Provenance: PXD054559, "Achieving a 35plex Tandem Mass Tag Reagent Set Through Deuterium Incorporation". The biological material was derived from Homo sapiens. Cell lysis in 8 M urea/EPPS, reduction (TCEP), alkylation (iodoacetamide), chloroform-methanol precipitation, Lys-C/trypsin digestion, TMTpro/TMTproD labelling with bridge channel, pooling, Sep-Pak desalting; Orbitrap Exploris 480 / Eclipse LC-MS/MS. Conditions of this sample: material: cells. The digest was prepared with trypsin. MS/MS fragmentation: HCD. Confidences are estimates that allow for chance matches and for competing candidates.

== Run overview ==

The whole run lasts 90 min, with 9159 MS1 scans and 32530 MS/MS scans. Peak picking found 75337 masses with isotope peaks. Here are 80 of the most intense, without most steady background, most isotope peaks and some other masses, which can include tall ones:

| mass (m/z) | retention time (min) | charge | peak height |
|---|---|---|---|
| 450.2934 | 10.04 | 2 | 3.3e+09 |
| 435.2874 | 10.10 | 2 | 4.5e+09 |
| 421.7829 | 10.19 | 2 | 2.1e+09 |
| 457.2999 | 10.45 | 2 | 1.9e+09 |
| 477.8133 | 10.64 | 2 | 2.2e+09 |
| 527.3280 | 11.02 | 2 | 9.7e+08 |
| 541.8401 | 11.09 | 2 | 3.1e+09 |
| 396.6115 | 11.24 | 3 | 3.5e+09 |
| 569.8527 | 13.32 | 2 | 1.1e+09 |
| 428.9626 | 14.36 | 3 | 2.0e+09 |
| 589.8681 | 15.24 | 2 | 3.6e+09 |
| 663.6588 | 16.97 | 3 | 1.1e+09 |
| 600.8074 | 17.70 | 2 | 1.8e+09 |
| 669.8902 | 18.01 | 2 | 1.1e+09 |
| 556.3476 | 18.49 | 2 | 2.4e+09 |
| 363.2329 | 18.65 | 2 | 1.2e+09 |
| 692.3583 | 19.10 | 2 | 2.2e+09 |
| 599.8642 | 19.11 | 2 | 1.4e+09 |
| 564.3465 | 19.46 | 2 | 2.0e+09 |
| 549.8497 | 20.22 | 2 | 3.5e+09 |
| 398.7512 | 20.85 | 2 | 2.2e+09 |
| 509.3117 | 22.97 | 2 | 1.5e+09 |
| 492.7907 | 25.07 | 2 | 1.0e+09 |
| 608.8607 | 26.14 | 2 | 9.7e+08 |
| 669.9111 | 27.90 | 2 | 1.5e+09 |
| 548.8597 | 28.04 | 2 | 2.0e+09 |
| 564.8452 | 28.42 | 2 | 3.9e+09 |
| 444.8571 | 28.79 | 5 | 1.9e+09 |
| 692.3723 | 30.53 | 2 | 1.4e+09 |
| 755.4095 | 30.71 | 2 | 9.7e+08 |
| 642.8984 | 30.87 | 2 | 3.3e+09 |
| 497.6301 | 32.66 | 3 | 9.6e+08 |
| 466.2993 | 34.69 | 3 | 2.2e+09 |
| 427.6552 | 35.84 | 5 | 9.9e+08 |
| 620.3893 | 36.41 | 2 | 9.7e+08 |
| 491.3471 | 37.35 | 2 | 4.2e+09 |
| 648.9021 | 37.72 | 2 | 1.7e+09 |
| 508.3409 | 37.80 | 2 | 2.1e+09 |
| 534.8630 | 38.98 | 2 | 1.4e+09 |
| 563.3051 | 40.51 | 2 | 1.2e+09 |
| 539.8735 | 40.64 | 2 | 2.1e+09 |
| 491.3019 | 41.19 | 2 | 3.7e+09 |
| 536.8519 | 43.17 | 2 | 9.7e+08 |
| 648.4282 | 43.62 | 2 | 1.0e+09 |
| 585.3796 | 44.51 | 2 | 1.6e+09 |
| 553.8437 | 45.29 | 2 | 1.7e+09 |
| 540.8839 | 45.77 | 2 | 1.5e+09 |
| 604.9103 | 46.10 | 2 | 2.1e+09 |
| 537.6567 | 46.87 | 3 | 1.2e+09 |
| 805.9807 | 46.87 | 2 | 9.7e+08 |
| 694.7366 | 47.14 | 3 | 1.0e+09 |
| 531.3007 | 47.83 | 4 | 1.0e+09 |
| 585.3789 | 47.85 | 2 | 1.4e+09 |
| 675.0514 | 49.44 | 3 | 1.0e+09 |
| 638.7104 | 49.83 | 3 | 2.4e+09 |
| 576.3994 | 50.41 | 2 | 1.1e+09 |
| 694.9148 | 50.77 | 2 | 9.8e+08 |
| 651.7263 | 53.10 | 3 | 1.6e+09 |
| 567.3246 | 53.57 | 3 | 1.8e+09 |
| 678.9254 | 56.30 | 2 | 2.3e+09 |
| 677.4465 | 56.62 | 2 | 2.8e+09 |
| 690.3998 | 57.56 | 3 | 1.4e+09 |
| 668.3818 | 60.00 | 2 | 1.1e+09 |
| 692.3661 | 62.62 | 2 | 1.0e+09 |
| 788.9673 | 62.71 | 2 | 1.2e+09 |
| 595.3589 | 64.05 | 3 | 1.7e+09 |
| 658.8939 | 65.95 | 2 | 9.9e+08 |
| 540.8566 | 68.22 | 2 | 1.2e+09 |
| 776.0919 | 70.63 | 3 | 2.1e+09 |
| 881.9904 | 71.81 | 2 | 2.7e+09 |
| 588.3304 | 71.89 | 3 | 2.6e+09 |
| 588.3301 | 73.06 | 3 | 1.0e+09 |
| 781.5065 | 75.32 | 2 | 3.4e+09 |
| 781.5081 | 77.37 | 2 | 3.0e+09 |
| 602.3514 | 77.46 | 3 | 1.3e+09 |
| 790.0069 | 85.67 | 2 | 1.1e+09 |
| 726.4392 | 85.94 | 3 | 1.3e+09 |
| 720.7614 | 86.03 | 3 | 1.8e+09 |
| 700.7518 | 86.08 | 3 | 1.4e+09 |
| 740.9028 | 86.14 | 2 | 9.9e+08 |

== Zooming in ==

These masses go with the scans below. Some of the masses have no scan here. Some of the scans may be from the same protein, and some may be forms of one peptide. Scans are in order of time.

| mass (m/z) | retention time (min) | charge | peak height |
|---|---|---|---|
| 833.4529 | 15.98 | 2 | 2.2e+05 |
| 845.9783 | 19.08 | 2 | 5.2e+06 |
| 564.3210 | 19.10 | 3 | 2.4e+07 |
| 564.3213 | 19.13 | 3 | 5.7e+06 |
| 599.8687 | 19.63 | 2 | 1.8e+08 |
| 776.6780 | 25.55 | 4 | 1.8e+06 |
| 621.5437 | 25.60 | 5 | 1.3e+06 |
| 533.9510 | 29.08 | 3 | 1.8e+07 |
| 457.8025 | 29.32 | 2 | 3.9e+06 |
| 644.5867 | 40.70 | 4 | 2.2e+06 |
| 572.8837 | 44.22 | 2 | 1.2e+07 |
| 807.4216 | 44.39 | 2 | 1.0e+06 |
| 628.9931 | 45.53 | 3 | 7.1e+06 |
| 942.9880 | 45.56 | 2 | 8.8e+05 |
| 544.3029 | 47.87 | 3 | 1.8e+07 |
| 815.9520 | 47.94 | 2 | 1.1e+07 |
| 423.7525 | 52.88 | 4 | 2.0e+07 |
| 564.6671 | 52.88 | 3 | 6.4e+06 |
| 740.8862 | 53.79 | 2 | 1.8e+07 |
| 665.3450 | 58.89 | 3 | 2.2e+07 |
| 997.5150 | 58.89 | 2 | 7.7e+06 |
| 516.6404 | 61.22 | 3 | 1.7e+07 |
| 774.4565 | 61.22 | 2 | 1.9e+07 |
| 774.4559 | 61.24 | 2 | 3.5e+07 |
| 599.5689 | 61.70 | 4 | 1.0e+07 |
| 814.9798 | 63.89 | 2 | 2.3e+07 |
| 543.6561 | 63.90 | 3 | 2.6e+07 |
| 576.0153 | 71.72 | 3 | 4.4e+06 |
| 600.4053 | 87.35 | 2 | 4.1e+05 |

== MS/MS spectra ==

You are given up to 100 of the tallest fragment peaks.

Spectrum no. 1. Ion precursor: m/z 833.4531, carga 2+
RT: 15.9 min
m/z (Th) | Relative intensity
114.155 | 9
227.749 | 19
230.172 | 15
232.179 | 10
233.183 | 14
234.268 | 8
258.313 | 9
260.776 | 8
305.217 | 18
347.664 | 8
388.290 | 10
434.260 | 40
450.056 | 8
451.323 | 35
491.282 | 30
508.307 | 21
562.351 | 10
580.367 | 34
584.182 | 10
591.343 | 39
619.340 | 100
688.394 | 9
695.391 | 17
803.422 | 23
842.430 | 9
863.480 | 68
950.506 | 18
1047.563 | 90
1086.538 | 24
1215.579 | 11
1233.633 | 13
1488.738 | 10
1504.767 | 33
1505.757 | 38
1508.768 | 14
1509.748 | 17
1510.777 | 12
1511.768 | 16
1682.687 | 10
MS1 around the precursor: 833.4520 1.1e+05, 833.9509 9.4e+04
Peak labels: 619.340 (b3); 1047.563 (y7); 863.480 (y5); 434.260 (b1); 591.343 (a3); 451.323 (y1); 580.367 (y2); 491.282 (b2); 1086.538 (b8); 803.422 (b5); 305.217 (cleaved tag); 950.506 (y6); 695.391 (y3); 1215.579 (b9); 562.351 (y2-H2O)
Sequences that fit:
* [TMTpro]-EGQPSPADEK[TMTpro] (99%)
Protein: Vacuolar protein sorting-associated protein 4B (VPS4B, O75351)

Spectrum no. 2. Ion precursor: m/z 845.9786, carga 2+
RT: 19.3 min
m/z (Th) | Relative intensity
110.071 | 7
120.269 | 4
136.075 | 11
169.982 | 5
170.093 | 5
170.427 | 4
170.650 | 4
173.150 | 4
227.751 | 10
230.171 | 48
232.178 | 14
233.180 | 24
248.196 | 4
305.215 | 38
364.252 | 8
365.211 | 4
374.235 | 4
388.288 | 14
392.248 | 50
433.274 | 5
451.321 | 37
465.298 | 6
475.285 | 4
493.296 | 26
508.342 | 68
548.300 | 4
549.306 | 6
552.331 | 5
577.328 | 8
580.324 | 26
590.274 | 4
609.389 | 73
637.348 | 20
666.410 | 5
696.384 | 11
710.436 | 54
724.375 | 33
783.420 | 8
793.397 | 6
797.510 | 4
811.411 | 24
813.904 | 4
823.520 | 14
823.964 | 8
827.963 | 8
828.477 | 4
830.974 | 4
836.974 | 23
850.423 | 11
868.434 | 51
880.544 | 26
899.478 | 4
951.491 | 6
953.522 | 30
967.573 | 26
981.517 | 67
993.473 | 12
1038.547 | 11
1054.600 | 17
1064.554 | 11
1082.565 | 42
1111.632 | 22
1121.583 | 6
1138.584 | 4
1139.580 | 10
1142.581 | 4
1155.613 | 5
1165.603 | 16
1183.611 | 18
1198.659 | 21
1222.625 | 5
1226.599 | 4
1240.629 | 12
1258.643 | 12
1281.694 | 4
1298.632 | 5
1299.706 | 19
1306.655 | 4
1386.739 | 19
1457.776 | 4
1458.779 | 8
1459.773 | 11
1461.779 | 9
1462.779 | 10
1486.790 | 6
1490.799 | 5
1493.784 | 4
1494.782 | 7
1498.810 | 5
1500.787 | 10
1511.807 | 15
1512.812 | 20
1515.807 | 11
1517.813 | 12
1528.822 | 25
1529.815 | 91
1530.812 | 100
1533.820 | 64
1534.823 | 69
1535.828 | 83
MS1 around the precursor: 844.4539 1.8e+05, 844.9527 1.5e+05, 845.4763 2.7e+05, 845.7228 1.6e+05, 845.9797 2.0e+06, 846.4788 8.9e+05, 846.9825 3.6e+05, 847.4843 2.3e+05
Peak labels: 609.389 (y3); 508.342 (y2); 981.517 (b8); 710.436 (y4); 868.434 (b7); 392.248 (b1); 1082.565 (b9); 305.215 (cleaved tag); 451.321 (y1); 724.375 (b5); 953.522 (a8); 880.544 (y6); 967.573 (y7); 580.324 (b3); 493.296 (b2); 811.411 (b6); 836.974 (parent-H2O++); 1111.632 (y9); 1198.659 (y10); 637.348 (b4); 1299.706 (y11); 1183.611 (b10); 1054.600 (y8); 1165.603 (b10-H2O); 823.520 (y5); 1240.629 (b11); 696.384 (a5); 1064.554 (b9-H2O); 850.423 (b7-H2O); 783.420 (a6); 364.252 (a1); 465.298 (a2); 793.397 (b6-H2O); 1155.613 (a10); 552.331 (a3); 1222.625 (b11-H2O); 475.285 (b2-H2O); 1281.694 (y11-H2O)
Sequences that fit:
* [TMTpro]-STSGSSGLTTGK[TMTpro] (99%)
Protein: MICOS complex subunit MIC60 (IMMT, Q16891)

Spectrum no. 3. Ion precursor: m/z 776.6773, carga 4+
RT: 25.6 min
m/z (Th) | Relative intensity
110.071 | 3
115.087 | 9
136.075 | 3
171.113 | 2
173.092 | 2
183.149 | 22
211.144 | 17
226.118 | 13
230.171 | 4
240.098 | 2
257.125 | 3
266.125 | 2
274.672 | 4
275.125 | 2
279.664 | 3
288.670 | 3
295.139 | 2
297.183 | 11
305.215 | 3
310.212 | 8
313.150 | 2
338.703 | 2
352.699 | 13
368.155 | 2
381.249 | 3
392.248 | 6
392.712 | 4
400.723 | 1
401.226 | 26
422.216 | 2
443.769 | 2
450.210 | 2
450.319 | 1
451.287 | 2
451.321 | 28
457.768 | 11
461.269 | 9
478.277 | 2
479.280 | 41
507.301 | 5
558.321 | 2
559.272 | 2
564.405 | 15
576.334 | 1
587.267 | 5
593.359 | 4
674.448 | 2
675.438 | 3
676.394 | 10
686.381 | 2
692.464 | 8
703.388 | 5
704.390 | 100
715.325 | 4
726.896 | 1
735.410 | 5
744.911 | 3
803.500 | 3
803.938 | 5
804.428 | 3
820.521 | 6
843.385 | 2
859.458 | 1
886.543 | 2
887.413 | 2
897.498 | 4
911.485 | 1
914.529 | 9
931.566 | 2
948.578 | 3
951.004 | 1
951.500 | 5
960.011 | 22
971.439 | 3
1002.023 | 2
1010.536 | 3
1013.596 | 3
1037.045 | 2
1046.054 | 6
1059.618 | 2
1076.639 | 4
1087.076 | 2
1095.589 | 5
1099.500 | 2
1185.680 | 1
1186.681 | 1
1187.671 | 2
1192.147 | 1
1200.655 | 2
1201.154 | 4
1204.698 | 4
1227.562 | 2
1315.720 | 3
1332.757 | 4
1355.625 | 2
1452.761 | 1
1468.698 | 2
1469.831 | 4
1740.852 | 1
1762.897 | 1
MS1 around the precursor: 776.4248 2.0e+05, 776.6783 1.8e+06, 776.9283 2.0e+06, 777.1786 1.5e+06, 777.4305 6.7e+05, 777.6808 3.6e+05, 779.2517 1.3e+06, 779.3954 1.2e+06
Peak labels: 704.390 (b4); 479.280 (b2); 451.321 (y1); 960.011 (y13++); 183.149 (int(PL-CO)); 211.144 (int(PL)); 564.405 (y2); 226.118 (int(PQ)); 676.394 (a4); 914.529 (b6); 461.269 (b2-H2O); 692.464 (y3); 310.212 (int(PLV)); 1046.054 (y15++); 820.521 (y4); 392.248 (b1); 951.500 (y13-NH3++); 735.410 (y9++); 803.938 (y10++); 587.267 (int(PSQHH)); 1095.589 (y16++); 1204.698 (y7); 1201.154 (y18++ M+1); 715.325 (int(PSQHHQ)); 1332.757 (y8); 1076.639 (y6); 897.498 (b6-NH3); 1010.536 (y14++); 948.578 (y5); 675.438 (y3-NH3); 305.215 (cleaved tag); 803.500 (y4-NH3); 110.071 (imm. H); 1013.596 (b7); 1315.720 (y8-NH3); 381.249 (int(PLVA)); 257.125 (int(QQ)); 450.210 (int(PSQH)); 1037.045 (y15-H2O++); 1087.076 (y16-NH3++); 313.150 (int(SPQ)); 173.092 (int(AT)); 1002.023 (y14-NH3++); 171.113 (int(VA)); 275.125 (int(HH)); 1059.618 (y6-NH3); 674.448 (y3-H2O); 1200.655 (y18++); 266.125 (int(QH)); 1187.671 (y7-NH3); 451.287 (a2); 686.381 (b4-H2O); 295.139 (int(SPQ-H2O)); 558.321 (b3-H2O); 911.485 (y12++); 1186.681 (b9 M+1); 726.896 (y9-NH3++); 1192.147 (y18-NH3++); 1185.680 (b9); 951.004 (y13-H2O++); 576.334 (b3); 859.458 (y11-NH3++)
Sequences that fit:
* [TMTpro]-SSPQPLVATPSQHHQQQQQQIK[TMTpro] (99%)
Protein: CXXC-type zinc finger protein 1 (CXXC1, Q9P0U4)

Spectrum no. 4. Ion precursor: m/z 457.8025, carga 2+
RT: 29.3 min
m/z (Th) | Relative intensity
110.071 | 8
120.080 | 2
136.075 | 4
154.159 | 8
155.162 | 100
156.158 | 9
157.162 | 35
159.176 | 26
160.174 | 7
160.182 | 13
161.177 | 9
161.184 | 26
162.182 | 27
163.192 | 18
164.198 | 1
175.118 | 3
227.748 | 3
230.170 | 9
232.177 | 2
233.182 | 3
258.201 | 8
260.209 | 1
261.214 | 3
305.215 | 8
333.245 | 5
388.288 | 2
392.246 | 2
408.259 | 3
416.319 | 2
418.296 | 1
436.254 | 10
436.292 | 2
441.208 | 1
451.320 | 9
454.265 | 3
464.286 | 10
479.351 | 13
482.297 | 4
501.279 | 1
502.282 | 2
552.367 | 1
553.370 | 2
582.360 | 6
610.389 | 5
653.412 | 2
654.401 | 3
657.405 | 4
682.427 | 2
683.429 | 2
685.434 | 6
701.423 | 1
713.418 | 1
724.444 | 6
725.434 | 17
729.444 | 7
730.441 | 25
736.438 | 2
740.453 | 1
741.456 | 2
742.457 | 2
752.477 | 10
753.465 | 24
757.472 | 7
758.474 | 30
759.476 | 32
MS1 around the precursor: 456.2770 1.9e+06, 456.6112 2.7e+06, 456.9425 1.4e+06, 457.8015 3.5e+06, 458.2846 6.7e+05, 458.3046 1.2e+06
Peak labels: -
Sequences that fit: no peptide assigned

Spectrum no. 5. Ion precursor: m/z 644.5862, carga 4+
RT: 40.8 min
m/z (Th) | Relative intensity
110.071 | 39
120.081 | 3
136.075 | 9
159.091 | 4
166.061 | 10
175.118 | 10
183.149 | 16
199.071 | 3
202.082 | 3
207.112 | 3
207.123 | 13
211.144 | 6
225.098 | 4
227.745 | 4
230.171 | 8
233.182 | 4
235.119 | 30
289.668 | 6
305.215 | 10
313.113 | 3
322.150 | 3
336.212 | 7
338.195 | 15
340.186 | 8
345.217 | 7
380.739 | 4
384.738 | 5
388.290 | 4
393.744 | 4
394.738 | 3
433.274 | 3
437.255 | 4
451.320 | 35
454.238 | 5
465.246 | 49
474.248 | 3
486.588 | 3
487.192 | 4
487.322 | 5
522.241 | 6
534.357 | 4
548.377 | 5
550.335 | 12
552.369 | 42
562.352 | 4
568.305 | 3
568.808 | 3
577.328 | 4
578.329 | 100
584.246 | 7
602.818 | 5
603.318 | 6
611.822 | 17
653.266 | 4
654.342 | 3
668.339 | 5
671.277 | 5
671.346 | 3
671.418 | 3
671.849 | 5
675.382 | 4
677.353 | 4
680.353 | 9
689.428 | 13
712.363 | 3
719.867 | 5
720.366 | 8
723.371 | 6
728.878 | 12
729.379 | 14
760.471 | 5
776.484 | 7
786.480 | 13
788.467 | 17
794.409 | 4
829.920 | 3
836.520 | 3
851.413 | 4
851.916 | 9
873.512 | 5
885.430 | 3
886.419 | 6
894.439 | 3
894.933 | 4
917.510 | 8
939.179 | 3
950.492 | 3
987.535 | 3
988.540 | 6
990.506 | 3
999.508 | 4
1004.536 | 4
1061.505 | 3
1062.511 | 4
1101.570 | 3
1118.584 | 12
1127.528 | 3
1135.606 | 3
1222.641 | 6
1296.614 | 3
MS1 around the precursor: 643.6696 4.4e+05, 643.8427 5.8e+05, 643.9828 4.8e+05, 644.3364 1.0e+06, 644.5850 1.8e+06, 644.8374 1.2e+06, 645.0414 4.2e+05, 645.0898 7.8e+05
Peak labels: 578.329 (b2); 465.246 (b1); 552.369 (y2); 110.071 (imm. H); 451.320 (y1); 235.119 (int(PH)); 611.822 (y8++); 788.467 (b4); 183.149 (int(LP-CO)); 729.379 (y10++ M+1); 207.123 (int(PH-CO)); 786.480 (y4); 689.428 (y3); 1118.584 (b7); 728.878 (y10++); 550.335 (a2); 305.215 (cleaved tag); 680.353 (y9++); 851.916 (b12++ M+1); 917.510 (b5); 340.186 (int(PIE)); 720.366 (b10++); 345.217 (y3++); 336.212 (y3-H2O++); 584.246 (int(PHSFD)); 211.144 (int(LP)); 886.419 (b13-NH3++); 1222.641 (y8); 988.540 (y6); 603.318 (y8-H2O++ M+1); 668.339 (b9-NH3++); 873.512 (y5); 671.849 (y9-H2O++ M+1); 760.471 (a4); 602.818 (y8-H2O++); 384.738 (y4-H2O++); 671.277 (int(PHSFDS)); 487.192 (int(HSFD)); 437.255 (y5++); 225.098 (int(HS)); 534.357 (y2-H2O); 894.933 (b13++); 393.744 (y4++); 1004.536 (b6); 675.382 (b3); 851.413 (b12++); 1062.511 (b16++); 671.418 (y3-H2O); 322.150 (int(PHS)); 671.346 (y9-H2O++); 202.082 (int(SN)); 1135.606 (y7); 120.081 (imm. F); 568.808 (y7++ M+1); 568.305 (y7++); 885.430 (y13-NH3++)
Sequences that fit:
* [TMTpro]-C[Carbamidomethyl]LPIESNPHSFDSPHTK[TMTpro] isolated at M+1 (99%)
Protein: Activating signal cointegrator 1 complex subunit 3 (ASCC3, Q8N3C0)

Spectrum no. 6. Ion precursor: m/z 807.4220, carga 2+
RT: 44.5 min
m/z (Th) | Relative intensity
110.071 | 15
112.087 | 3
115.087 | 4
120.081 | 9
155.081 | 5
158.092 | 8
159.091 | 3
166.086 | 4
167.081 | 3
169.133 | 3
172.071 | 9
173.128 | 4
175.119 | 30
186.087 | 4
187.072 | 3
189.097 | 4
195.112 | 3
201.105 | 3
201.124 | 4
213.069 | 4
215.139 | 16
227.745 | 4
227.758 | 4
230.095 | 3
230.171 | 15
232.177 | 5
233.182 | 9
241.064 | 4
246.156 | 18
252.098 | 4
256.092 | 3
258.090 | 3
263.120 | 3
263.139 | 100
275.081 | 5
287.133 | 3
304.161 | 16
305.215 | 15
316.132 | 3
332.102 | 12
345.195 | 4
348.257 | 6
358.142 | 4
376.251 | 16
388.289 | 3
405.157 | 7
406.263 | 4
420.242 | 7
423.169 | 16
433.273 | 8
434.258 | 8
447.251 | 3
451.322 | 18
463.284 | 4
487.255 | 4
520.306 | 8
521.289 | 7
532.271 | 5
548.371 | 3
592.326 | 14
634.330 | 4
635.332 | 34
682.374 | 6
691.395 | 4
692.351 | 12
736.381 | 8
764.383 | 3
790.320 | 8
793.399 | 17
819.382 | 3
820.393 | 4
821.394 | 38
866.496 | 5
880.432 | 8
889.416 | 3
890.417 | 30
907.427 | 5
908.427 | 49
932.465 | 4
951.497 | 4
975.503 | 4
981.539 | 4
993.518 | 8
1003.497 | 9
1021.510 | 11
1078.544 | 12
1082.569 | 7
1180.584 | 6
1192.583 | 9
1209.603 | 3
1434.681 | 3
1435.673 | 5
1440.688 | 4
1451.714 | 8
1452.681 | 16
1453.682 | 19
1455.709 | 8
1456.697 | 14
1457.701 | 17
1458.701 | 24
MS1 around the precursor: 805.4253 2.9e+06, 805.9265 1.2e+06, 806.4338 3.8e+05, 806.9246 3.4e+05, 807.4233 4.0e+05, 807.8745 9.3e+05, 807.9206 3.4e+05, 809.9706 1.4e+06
Peak labels: 175.119 (y1); 304.161 (y2); 305.215 (cleaved tag); 120.081 (imm. F); 434.258 (b1); 158.092 (y1-NH3); 1082.569 (b7); 682.374 (b3); 1180.584 (y10); 866.496 (b5); 532.271 (y4); 406.263 (a1); 932.465 (y8); 819.382 (y7); 287.133 (y2-NH3); 112.087 (imm. R-NH3)
Sequences that fit:
* [TMTpro]-ETFIASEVEER (90%)
Protein: Lysine-specific demethylase 6B (KDM6B, O15054)

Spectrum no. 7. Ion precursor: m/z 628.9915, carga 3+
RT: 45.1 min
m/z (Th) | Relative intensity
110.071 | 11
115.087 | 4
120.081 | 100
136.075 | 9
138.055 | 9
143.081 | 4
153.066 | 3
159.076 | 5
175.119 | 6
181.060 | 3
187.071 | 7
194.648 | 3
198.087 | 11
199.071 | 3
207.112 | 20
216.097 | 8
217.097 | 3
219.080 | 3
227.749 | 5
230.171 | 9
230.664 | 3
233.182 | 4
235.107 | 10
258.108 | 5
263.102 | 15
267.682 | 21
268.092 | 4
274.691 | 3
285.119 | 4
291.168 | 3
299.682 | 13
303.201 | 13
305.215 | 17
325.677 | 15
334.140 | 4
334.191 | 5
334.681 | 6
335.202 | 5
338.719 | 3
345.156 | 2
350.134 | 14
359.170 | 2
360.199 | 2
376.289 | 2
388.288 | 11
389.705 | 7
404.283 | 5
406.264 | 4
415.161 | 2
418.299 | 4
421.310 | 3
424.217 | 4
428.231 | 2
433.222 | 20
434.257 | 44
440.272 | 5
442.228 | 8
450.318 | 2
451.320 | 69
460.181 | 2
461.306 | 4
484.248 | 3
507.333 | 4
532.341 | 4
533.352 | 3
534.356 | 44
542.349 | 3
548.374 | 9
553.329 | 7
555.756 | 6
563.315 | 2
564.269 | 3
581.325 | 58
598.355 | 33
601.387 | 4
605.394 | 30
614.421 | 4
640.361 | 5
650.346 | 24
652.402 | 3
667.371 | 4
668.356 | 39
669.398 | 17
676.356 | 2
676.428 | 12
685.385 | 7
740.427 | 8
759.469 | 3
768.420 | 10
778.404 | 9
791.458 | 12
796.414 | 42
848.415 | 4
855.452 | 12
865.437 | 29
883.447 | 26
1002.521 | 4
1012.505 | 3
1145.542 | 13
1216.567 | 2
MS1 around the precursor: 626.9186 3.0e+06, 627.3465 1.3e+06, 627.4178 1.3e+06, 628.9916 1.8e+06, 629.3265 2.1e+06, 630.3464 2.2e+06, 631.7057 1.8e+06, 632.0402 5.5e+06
Peak labels: 120.081 (imm. F); 451.320 (y1); 581.325 (b2); 434.257 (b1); 534.356 (y2-CH4SO); 796.414 (b4); 668.356 (b3); 598.355 (y2); 605.394 (y3-CH4SO); 865.437 (b5-H2O); 883.447 (b5); 650.346 (b3-H2O); 267.682 (y2-CH4SO++); 207.112 (int(FS-CO)); 305.215 (cleaved tag); 669.398 (y3); 263.102 (int(FD)); 350.134 (int(SFD)); 303.201 (y3-CH4SO++); 299.682 (y2++); 1145.542 (b7); 676.428 (y4-CH4SO); 855.452 (y5); 791.458 (y5-CH4SO); 198.087 (int(SQ-H2O)); 235.107 (int(FS)); 768.420 (a4); 778.404 (b4-H2O); 216.097 (int(SQ)); 740.427 (y4); 553.329 (a2); 187.071 (int(DA)); 335.202 (y3++); 640.361 (a3); 159.076 (int(DA-CO)); 258.108 (int(DAA)); 1002.521 (y6); 334.140 (int(FDA)); 115.087 (int(AA-CO)); 143.081 (int(AA)); 406.264 (a1); 291.168 (y2-NH3++); 217.097 (int(FS-H2O)); 219.080 (int(AM[Oxidation])); 1012.505 (b6-H2O); 563.315 (b2-H2O); 428.231 (y5++); 1216.567 (b8)
Sequences that fit:
* [TMTpro]-EFSQSFDAAM[Oxidation]K[TMTpro] (99%)
Protein: Ubiquitin carboxyl-terminal hydrolase isozyme L5 (UCHL5, Q9Y5K5)

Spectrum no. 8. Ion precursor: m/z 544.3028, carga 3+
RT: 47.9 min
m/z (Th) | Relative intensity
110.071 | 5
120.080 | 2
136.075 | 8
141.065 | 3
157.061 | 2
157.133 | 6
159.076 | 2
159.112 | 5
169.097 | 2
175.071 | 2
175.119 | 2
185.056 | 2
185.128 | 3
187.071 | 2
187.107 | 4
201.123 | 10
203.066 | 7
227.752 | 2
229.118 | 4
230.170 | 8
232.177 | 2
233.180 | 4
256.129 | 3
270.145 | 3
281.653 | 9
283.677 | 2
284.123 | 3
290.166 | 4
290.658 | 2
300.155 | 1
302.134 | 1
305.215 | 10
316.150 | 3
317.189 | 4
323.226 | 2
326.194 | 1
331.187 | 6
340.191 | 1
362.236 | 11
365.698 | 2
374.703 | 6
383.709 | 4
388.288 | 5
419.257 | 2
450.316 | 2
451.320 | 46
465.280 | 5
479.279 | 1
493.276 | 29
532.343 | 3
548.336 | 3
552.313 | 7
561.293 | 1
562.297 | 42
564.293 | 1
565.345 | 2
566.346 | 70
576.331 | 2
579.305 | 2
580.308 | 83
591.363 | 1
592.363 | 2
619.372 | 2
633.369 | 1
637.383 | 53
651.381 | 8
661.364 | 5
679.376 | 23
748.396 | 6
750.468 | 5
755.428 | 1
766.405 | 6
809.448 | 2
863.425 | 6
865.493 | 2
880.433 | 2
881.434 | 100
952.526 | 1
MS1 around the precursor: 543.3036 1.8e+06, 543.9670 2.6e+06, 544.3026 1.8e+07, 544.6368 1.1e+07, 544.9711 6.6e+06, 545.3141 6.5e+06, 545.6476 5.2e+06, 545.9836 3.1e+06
Peak labels: 881.434 (b6); 580.308 (b3); 566.346 (y2); 637.383 (y3); 451.320 (y1); 562.297 (b3-H2O); 493.276 (b2); 679.376 (b4); 362.236 (b1); 201.123 (int(DL-CO)); 305.215 (cleaved tag); 651.381 (a4); 203.066 (int(SD)); 552.313 (a3); 766.405 (b5); 748.396 (b5-H2O); 863.425 (b6-H2O); 157.133 (int(LA-CO)); 661.364 (b4-H2O); 465.280 (a2); 750.468 (y4); 159.112 (int(SV-CO)); 187.107 (int(SV)); 229.118 (int(DL)); 284.123 (int(VSD-H2O)); 185.128 (int(LA)); 316.150 (int(SDL)); 548.336 (y2-H2O); 865.493 (y5); 187.071 (int(AD)); 169.097 (int(SV-H2O)); 159.076 (int(AD-CO)); 619.372 (y3-H2O); 283.677 (y2++); 175.071 (int(SD-CO)); 185.056 (int(SD-H2O)); 302.134 (int(VSD)); 952.526 (y6); 300.155 (int(DLA))
Sequences that fit:
* [TMTpro]-GMSVSDLADK[TMTpro] (99%)
Protein: MICOS complex subunit MIC60 (IMMT, Q16891)

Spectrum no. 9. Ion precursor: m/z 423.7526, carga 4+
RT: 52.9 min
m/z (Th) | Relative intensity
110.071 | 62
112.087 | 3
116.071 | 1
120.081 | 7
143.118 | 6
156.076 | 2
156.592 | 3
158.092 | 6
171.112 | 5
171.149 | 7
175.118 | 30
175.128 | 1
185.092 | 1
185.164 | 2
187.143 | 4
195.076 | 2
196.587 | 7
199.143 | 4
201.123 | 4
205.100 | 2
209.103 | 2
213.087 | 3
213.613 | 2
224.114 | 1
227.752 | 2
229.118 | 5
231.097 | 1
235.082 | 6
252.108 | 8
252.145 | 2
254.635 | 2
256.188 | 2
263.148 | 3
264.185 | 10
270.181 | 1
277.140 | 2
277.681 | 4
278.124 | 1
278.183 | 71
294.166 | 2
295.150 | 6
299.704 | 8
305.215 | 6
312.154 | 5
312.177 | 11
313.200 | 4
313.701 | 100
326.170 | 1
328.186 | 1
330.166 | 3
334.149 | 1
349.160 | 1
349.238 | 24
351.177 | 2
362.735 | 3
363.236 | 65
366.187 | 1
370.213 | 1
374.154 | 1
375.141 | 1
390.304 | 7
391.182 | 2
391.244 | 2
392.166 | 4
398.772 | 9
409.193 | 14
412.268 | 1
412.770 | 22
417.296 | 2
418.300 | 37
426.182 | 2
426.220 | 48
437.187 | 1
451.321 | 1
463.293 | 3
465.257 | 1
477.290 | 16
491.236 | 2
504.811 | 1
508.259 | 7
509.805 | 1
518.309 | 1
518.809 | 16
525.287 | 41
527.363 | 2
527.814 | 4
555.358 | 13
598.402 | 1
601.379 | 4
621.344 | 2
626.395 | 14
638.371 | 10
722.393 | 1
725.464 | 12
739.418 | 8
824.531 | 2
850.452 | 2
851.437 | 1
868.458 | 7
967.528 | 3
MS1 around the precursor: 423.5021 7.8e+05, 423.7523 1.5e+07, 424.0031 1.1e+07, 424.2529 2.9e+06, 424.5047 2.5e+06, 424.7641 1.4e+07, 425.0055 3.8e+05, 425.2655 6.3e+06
Peak labels: 313.701 (b3++); 278.183 (b2++); 363.236 (b4++); 110.071 (imm. H); 426.220 (y3); 525.287 (y4); 418.300 (b1); 175.118 (y1); 412.770 (b5++); 518.809 (b7-H2O++); 477.290 (b6++); 626.395 (b3); 409.193 (y3-NH3); 555.358 (b2); 725.464 (b4); 312.177 (y2); 638.371 (y5); 252.108 (int(NH)); 739.418 (y6); 868.458 (y7); 390.304 (a1); 171.149 (int(VV-CO)); 508.259 (y4-NH3); 295.150 (y2-NH3); 143.118 (int(AV-CO)); 305.215 (cleaved tag); 158.092 (y1-NH3); 171.112 (int(AV)); 312.154 (int(VET-H2O)); 229.118 (int(VE)); 201.123 (int(VE-CO)); 527.814 (b7++); 199.143 (int(VV)); 263.148 (y4++); 967.528 (y8); 213.087 (int(ET-H2O)); 156.592 (y2++); 330.166 (int(VET)); 112.087 (imm. R-NH3); 527.363 (a2); 294.166 (y2-H2O); 621.344 (y5-NH3); 205.100 (y3-NH3++); 824.531 (b5); 213.613 (y3++); 254.635 (y4-NH3++); 351.177 (int(VNH)); 209.103 (int(HA)); 850.452 (y7-H2O); 722.393 (y6-NH3); 328.186 (int(VVE)); 231.097 (int(ET)); 598.402 (a3); 370.213 (y6++); 851.437 (y7-NH3); 270.181 (int(AVV)); 224.114 (int(NH-CO))
Sequences that fit:
* [TMTpro]-LHAVVETLVNHR (99%)
Protein: Sorting nexin-1 (SNX1, Q13596)

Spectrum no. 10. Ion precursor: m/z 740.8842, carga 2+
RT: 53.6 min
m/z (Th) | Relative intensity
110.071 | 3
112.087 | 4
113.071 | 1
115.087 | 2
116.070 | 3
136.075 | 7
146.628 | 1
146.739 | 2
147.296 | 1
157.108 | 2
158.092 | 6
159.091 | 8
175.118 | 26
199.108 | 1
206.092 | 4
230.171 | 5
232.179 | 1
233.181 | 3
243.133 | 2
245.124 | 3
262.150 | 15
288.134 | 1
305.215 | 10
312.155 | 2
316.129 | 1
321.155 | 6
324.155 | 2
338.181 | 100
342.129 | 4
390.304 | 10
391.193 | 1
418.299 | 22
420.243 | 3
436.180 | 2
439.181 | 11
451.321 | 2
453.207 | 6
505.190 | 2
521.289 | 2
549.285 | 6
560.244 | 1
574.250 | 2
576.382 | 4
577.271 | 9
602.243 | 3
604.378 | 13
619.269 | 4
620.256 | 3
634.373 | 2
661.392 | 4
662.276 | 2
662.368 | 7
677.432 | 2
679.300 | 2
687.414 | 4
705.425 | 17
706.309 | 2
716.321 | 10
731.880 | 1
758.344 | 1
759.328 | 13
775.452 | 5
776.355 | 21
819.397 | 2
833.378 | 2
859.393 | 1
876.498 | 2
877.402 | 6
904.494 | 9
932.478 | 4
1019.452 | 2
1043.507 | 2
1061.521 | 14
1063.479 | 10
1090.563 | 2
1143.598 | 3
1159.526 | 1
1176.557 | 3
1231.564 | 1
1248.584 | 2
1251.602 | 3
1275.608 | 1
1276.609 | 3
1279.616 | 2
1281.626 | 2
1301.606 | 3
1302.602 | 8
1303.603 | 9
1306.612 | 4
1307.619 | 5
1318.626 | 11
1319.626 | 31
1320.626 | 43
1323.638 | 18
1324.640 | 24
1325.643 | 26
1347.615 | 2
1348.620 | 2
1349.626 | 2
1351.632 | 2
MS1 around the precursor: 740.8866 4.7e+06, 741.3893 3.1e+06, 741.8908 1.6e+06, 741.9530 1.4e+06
Peak labels: 175.118 (y1); 262.150 (y2); 1061.521 (y8); 305.215 (cleaved tag); 904.494 (b5); 577.271 (y4); 159.091 (imm. W); 662.368 (b3); 549.285 (b2); 158.092 (y1-NH3); 775.452 (b4); 932.478 (y7); 112.087 (imm. R-NH3); 420.243 (b1); 245.124 (y2-NH3); 819.397 (y6); 521.289 (a2); 1090.563 (b6); 706.309 (y5); 876.498 (a5); 634.373 (a3); 1043.507 (y8-H2O); 157.108 (y1-H2O); 560.244 (y4-NH3); 731.880 (parent-H2O++); 391.193 (y3)
Sequences that fit:
* [TMTpro]-DEILEWESR (99%)
Protein: Sorting nexin-1 (SNX1, Q13596)

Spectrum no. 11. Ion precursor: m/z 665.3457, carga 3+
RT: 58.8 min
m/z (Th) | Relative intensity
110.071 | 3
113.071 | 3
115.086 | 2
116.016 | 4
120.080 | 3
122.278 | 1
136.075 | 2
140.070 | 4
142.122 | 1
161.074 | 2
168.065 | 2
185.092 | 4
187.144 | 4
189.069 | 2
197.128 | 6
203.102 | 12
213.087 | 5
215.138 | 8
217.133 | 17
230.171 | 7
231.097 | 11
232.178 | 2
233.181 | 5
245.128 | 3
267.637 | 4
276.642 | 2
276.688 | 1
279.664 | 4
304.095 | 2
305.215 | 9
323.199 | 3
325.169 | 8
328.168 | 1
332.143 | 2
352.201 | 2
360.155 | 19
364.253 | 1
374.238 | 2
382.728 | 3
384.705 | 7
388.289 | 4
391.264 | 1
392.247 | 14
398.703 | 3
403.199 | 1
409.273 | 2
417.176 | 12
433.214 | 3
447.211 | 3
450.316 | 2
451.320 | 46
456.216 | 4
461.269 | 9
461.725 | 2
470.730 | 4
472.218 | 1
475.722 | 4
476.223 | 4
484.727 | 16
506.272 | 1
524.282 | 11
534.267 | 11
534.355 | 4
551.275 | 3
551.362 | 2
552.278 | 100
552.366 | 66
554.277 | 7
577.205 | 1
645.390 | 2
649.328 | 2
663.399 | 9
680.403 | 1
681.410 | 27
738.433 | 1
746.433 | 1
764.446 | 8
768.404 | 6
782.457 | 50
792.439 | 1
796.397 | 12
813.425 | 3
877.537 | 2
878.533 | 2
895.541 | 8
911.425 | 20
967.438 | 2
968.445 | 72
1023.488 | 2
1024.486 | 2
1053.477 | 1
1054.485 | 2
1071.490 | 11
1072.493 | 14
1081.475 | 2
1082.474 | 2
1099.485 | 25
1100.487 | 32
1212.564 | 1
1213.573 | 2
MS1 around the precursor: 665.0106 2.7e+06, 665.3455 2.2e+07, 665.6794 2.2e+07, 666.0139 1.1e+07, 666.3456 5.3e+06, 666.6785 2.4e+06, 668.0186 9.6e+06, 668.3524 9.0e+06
Peak labels: 552.278 (b2); 968.445 (b6); 552.366 (y2); 782.457 (y4); 451.320 (y1); 1100.487 (b7 M+1); 681.410 (y3); 1099.485 (b7); 911.425 (b5); 360.155 (int(PFD)); 217.133 (int(PF-CO)); 392.247 (b1); 1072.493 (a7 M+1); 796.397 (b4); 203.102 (int(TE-CO)); 417.176 (int(PFDG)); 534.267 (b2-H2O); 1071.490 (a7); 231.097 (int(TE)); 524.282 (a2); 305.215 (cleaved tag); 663.399 (y3-H2O); 764.446 (y4-H2O); 215.138 (int(IT)); 895.541 (y5); 768.404 (a4); 197.128 (int(IT-H2O)); 213.087 (int(TE-H2O)); 187.144 (int(IT-CO)); 534.355 (y2-H2O); 382.728 (y4-H2O++); 245.128 (int(PF)); 120.080 (imm. F); 161.074 (int(GM-CO)); 1082.474 (b7-H2O M+1); 1081.475 (b7-H2O); 304.095 (int(DGM)); 189.069 (int(GM)); 877.537 (y5-H2O); 332.143 (int(TET)); 649.328 (b3); 403.199 (int(GMIT)); 276.688 (y2++); 364.253 (a1); 1212.564 (b8)
Sequences that fit:
* [TMTpro]-SC[Carbamidomethyl]PFDGMITETK[TMTpro] (99%)
Protein: T-complex protein 1 subunit theta (CCT8, P50990)

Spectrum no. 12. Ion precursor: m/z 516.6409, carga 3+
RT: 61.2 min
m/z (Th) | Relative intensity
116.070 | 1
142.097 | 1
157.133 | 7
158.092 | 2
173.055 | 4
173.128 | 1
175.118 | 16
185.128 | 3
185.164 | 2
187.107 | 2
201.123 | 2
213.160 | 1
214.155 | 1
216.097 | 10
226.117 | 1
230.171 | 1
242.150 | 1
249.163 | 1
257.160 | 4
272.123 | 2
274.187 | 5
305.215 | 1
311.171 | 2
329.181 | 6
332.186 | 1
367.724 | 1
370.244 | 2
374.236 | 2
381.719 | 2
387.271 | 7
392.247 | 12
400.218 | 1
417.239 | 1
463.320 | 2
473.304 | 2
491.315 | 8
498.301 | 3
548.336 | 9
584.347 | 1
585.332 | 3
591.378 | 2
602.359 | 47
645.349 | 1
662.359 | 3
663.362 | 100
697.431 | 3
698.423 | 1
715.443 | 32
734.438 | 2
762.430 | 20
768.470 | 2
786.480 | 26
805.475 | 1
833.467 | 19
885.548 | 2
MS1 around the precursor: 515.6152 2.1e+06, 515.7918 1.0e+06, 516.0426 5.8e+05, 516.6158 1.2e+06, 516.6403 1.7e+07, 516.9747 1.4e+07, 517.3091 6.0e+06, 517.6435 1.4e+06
Peak labels: 663.362 (b4); 602.359 (y5); 715.443 (y6); 786.480 (y7); 762.430 (b5); 833.467 (b6); 175.118 (y1); 392.247 (b1); 216.097 (int(SQ)); 548.336 (b3); 491.315 (b2); 387.271 (y3); 157.133 (int(AL-CO)); 329.181 (int(LSQ)); 274.187 (y2); 257.160 (y2-NH3); 173.055 (int(GD)); 498.301 (y4-NH3); 697.431 (y6-H2O); 585.332 (y5-NH3); 185.128 (int(AL)); 734.438 (a5); 311.171 (int(LSQ-H2O)); 158.092 (y1-NH3); 370.244 (y3-NH3); 768.470 (y7-H2O); 272.123 (int(VGD)); 463.320 (a2); 473.304 (b2-H2O); 201.123 (int(LS)); 185.164 (int(IV-CO)); 885.548 (y8); 305.215 (cleaved tag); 584.347 (y5-H2O); 214.155 (int(QI-CO)); 400.218 (int(ALSQ)); 805.475 (a6); 173.128 (int(LS-CO)); 698.423 (y6-NH3); 242.150 (int(QI)); 213.160 (int(IV)); 645.349 (b4-H2O)
Sequences that fit:
* [TMTpro]-SVGDVALSQIVR (99%)
Protein: Activating signal cointegrator 1 complex subunit 3 (ASCC3, Q8N3C0)

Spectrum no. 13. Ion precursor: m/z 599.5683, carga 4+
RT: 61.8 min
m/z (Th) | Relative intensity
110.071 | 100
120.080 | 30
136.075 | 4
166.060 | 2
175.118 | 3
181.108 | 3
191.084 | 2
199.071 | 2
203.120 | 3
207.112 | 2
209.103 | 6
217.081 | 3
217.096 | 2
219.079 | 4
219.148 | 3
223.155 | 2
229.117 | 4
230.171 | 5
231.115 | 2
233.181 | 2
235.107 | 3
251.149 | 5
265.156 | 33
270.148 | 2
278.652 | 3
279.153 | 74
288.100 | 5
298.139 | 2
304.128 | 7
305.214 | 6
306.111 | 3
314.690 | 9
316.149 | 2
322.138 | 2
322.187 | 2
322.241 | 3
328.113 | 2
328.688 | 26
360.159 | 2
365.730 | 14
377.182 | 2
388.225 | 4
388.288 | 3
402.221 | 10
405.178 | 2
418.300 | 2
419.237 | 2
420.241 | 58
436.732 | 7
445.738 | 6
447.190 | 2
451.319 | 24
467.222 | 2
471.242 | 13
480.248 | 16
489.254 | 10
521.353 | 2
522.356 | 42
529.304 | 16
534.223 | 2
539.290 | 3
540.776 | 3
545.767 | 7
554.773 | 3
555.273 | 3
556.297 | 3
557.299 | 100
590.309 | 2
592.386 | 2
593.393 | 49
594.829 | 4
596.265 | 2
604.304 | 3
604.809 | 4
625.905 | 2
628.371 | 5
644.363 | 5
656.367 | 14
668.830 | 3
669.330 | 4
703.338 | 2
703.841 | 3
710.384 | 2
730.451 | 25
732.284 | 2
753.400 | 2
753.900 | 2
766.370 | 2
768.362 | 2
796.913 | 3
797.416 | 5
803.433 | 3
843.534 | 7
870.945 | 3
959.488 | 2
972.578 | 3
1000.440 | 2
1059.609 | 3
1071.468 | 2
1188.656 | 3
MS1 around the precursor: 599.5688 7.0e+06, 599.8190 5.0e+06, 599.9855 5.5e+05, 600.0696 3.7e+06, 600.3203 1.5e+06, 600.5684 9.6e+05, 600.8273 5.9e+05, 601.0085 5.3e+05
Peak labels: 110.071 (imm. H); 557.299 (b2); 279.153 (b2++); 420.241 (b1); 593.393 (y3); 522.356 (y2); 120.080 (imm. F); 328.688 (b3++); 730.451 (y4); 451.319 (y1); 480.248 (b6-H2O++); 529.304 (a2); 656.367 (b3); 365.730 (y4++); 402.221 (b4++); 489.254 (b6++); 545.767 (b7-H2O++); 436.732 (b5-H2O++); 304.128 (int(FSS-H2O)); 843.534 (y5); 209.103 (int(HA)); 445.738 (b5++); 305.214 (cleaved tag); 628.371 (a3); 644.363 (y9++); 251.149 (int(LH)); 288.100 (int(SSM-H2O)); 669.330 (b9++ M+1); 604.809 (b8++ M+1); 229.117 (int(VE)); 594.829 (y8++); 219.079 (int(SM)); 539.290 (b2-H2O); 1059.609 (y7); 668.830 (b9++); 604.304 (b8++); 181.108 (int(HA-CO)); 555.273 (b7++ M+1); 803.433 (b4); 217.081 (int(ES)); 306.111 (int(SSM)); 235.107 (int(FS)); 203.120 (int(MV-CO)); 554.773 (b7++); 972.578 (y6); 796.913 (y12++); 1188.656 (y8); 703.841 (b10-H2O++ M+1); 223.155 (int(LH-CO)); 322.187 (int(LHA)); 405.178 (int(SSMV)); 753.900 (y11++ M+1); 191.084 (int(SM-CO)); 207.112 (int(FS-CO)); 199.071 (int(ES-H2O)); 360.159 (int(MVE)); 753.400 (y11++); 322.138 (int(FSS)); 231.115 (int(MV)); 217.096 (int(FS-H2O)); 316.149 (int(VES)); 270.148 (b2-H2O++); 447.190 (int(SMVE)); 467.222 (int(SELH)); 959.488 (b6-H2O); 298.139 (int(VES-H2O)); 703.338 (b10-H2O++)
Sequences that fit:
* [TMTpro]-DHVFSSMVESELHAAK[TMTpro] (99%)
Protein: Activating signal cointegrator 1 complex subunit 3 (ASCC3, Q8N3C0)

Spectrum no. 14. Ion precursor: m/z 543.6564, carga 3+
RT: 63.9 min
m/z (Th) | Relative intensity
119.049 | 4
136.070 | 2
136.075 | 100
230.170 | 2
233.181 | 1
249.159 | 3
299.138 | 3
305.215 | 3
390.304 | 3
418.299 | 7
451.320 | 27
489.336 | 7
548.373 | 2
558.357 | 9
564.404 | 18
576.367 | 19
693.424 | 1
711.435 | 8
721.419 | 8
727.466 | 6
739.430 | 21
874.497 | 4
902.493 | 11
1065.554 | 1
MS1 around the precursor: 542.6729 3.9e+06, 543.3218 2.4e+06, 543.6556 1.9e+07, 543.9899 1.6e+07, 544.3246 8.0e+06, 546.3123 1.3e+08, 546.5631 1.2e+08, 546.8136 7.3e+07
Peak labels: 136.075 (imm. Y); 451.320 (y1); 739.430 (b4); 576.367 (b3); 564.404 (y2); 902.493 (b5); 558.357 (b3-H2O); 721.419 (b4-H2O); 711.435 (a4); 418.299 (b1); 489.336 (b2); 727.466 (y3); 874.497 (a5); 305.215 (cleaved tag); 390.304 (a1); 548.373 (a3); 1065.554 (b6)
Sequences that fit:
* [TMTpro]-IASYYYLK[TMTpro] (99%)
Protein: Activating signal cointegrator 1 complex subunit 3 (ASCC3, Q8N3C0)

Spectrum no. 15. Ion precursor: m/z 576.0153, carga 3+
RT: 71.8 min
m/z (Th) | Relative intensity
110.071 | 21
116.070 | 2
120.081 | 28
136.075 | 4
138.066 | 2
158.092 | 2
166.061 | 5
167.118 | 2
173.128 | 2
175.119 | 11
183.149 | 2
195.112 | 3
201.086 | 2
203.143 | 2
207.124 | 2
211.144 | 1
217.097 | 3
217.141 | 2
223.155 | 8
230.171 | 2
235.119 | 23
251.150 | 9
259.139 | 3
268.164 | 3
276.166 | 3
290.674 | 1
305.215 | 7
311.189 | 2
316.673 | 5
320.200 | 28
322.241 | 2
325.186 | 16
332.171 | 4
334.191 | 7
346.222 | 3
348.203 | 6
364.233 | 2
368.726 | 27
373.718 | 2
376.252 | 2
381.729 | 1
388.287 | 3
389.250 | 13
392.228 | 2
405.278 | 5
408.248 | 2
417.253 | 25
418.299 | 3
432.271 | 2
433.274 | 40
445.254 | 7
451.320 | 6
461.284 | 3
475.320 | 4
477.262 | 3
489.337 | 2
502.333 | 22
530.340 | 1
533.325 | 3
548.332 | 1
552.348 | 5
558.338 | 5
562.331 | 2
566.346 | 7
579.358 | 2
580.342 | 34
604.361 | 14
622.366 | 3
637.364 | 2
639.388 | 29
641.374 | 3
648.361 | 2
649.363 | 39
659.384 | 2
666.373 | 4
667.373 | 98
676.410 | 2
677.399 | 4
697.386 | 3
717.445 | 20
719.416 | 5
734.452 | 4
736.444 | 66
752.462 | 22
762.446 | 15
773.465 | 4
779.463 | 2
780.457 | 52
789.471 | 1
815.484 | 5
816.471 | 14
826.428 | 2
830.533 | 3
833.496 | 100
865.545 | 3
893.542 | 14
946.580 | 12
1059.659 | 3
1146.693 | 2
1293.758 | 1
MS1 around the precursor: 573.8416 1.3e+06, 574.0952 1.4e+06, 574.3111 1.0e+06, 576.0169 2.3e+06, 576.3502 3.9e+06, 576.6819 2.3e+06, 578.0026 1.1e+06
Peak labels: 833.496 (y7); 667.373 (b3); 736.444 (y6); 780.457 (b4); 433.274 (b1); 649.363 (b3-H2O); 580.342 (b2); 639.388 (y5); 120.081 (imm. F); 320.200 (y5++); 368.726 (y6++); 417.253 (y7++); 235.119 (int(PH)); 752.462 (a4); 502.333 (y4); 110.071 (imm. H); 762.446 (b4-H2O); 816.471 (y7-NH3); 893.542 (b5); 389.250 (y3); 946.580 (y8); 175.119 (y1); 251.150 (int(HI)); 223.155 (int(HI-CO)); 305.215 (cleaved tag); 445.254 (int(LPPH)); 348.203 (int(PHI)); 558.338 (int(PPHIL)); 719.416 (y6-NH3); 815.484 (y7-H2O); 405.278 (a1); 552.348 (a2); 332.171 (int(PPH)); 195.112 (int(PP)); 622.366 (y5-NH3); 1059.659 (y9); 276.166 (y2); 461.284 (int(PHIL)); 865.545 (a5); 259.139 (y2-NH3); 207.124 (int(PH-CO)); 659.384 (int(PPHILT)); 1146.693 (y10); 158.092 (y1-NH3); 183.149 (int(LP-CO)); 562.331 (b2-H2O); 408.248 (y7-H2O++); 364.233 (int(HIL)); 167.118 (int(PP-CO)); 1293.758 (y11); 530.340 (y9++); 211.144 (int(LP))
Sequences that fit:
* [TMTpro]-QFSILPPHILTR (99%)
Protein: Activating signal cointegrator 1 complex subunit 3 (ASCC3, Q8N3C0)

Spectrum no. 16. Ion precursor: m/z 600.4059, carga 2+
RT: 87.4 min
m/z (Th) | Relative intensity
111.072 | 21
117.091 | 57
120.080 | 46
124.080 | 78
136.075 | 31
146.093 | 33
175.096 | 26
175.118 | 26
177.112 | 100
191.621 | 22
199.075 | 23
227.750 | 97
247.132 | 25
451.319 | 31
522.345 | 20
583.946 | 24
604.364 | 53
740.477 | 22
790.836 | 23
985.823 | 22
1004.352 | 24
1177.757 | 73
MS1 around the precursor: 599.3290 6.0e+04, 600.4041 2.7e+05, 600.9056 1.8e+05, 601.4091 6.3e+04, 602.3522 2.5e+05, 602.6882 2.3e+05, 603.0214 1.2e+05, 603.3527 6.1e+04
Peak labels: -
Sequences that fit: not identified

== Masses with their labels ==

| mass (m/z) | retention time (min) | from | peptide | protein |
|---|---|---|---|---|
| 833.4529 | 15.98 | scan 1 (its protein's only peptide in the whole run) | [TMTpro]-EGQPSPADEK[TMTpro] | VPS4B (rests on one peptide) |
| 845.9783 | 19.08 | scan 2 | [TMTpro]-STSGSSGLTTGK[TMTpro] | IMMT |
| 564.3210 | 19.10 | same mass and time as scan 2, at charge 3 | [TMTpro]-STSGSSGLTTGK[TMTpro] | IMMT |
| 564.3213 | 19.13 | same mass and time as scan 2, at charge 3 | [TMTpro]-STSGSSGLTTGK[TMTpro] | IMMT |
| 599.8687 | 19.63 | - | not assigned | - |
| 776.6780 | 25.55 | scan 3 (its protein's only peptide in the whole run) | [TMTpro]-SSPQPLVATPSQHHQQQQQQIK[TMTpro] | CXXC1 (rests on one peptide) |
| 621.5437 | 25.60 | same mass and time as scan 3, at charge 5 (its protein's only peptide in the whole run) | [TMTpro]-SSPQPLVATPSQHHQQQQQQIK[TMTpro] | CXXC1 (rests on one peptide) |
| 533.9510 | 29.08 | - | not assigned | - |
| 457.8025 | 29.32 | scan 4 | not assigned | - |
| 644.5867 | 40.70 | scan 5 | [TMTpro]-C[Carbamidomethyl]LPIESNPHSFDSPHTK[TMTpro] isolated at M+1 | ASCC3 |
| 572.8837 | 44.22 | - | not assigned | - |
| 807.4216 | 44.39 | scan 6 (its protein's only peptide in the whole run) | [TMTpro]-ETFIASEVEER | KDM6B (rests on one peptide) |
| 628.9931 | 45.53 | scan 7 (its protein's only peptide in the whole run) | [TMTpro]-EFSQSFDAAM[Oxidation]K[TMTpro] | UCHL5 (rests on one peptide) |
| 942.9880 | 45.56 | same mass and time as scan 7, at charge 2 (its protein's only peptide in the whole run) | [TMTpro]-EFSQSFDAAM[Oxidation]K[TMTpro] | UCHL5 (rests on one peptide) |
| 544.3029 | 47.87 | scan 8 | [TMTpro]-GMSVSDLADK[TMTpro] | IMMT |
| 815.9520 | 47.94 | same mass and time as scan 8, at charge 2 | [TMTpro]-GMSVSDLADK[TMTpro] | IMMT |
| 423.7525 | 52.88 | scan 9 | [TMTpro]-LHAVVETLVNHR | SNX1 |
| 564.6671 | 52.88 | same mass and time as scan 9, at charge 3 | [TMTpro]-LHAVVETLVNHR | SNX1 |
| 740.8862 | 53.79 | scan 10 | [TMTpro]-DEILEWESR | SNX1 |
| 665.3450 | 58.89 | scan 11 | [TMTpro]-SC[Carbamidomethyl]PFDGMITETK[TMTpro] | CCT8 |
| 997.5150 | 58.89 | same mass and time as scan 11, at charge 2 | [TMTpro]-SC[Carbamidomethyl]PFDGMITETK[TMTpro] | CCT8 |
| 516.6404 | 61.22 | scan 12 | [TMTpro]-SVGDVALSQIVR | ASCC3 |
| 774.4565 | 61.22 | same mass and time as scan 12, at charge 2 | [TMTpro]-SVGDVALSQIVR | ASCC3 |
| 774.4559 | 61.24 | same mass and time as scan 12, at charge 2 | [TMTpro]-SVGDVALSQIVR | ASCC3 |
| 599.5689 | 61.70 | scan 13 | [TMTpro]-DHVFSSMVESELHAAK[TMTpro] | ASCC3 |
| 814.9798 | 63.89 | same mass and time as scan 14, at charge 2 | [TMTpro]-IASYYYLK[TMTpro] | ASCC3 |
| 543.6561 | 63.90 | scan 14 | [TMTpro]-IASYYYLK[TMTpro] | ASCC3 |
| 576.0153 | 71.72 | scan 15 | [TMTpro]-QFSILPPHILTR | ASCC3 |
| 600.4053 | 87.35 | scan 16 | not assigned | - |

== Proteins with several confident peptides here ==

- Scans 2 and 8: 2 peptides of MICOS complex subunit MIC60 (IMMT, Q16891). These scans cover residues 34-45 and 386-395 of its 758 residues.
- Scans 5, 12, 13, 14 and 15: 5 peptides of Activating signal cointegrator 1 complex subunit 3 (ASCC3, Q8N3C0). These scans cover residues 595-606, 1129-1140, 1818-1825, 1874-1890 and 2007-2022 of its 2202 residues.
- Scans 9 and 10: 2 peptides of Sorting nexin-1 (SNX1, Q13596). These scans cover residues 326-337 and 451-459 of its 522 residues.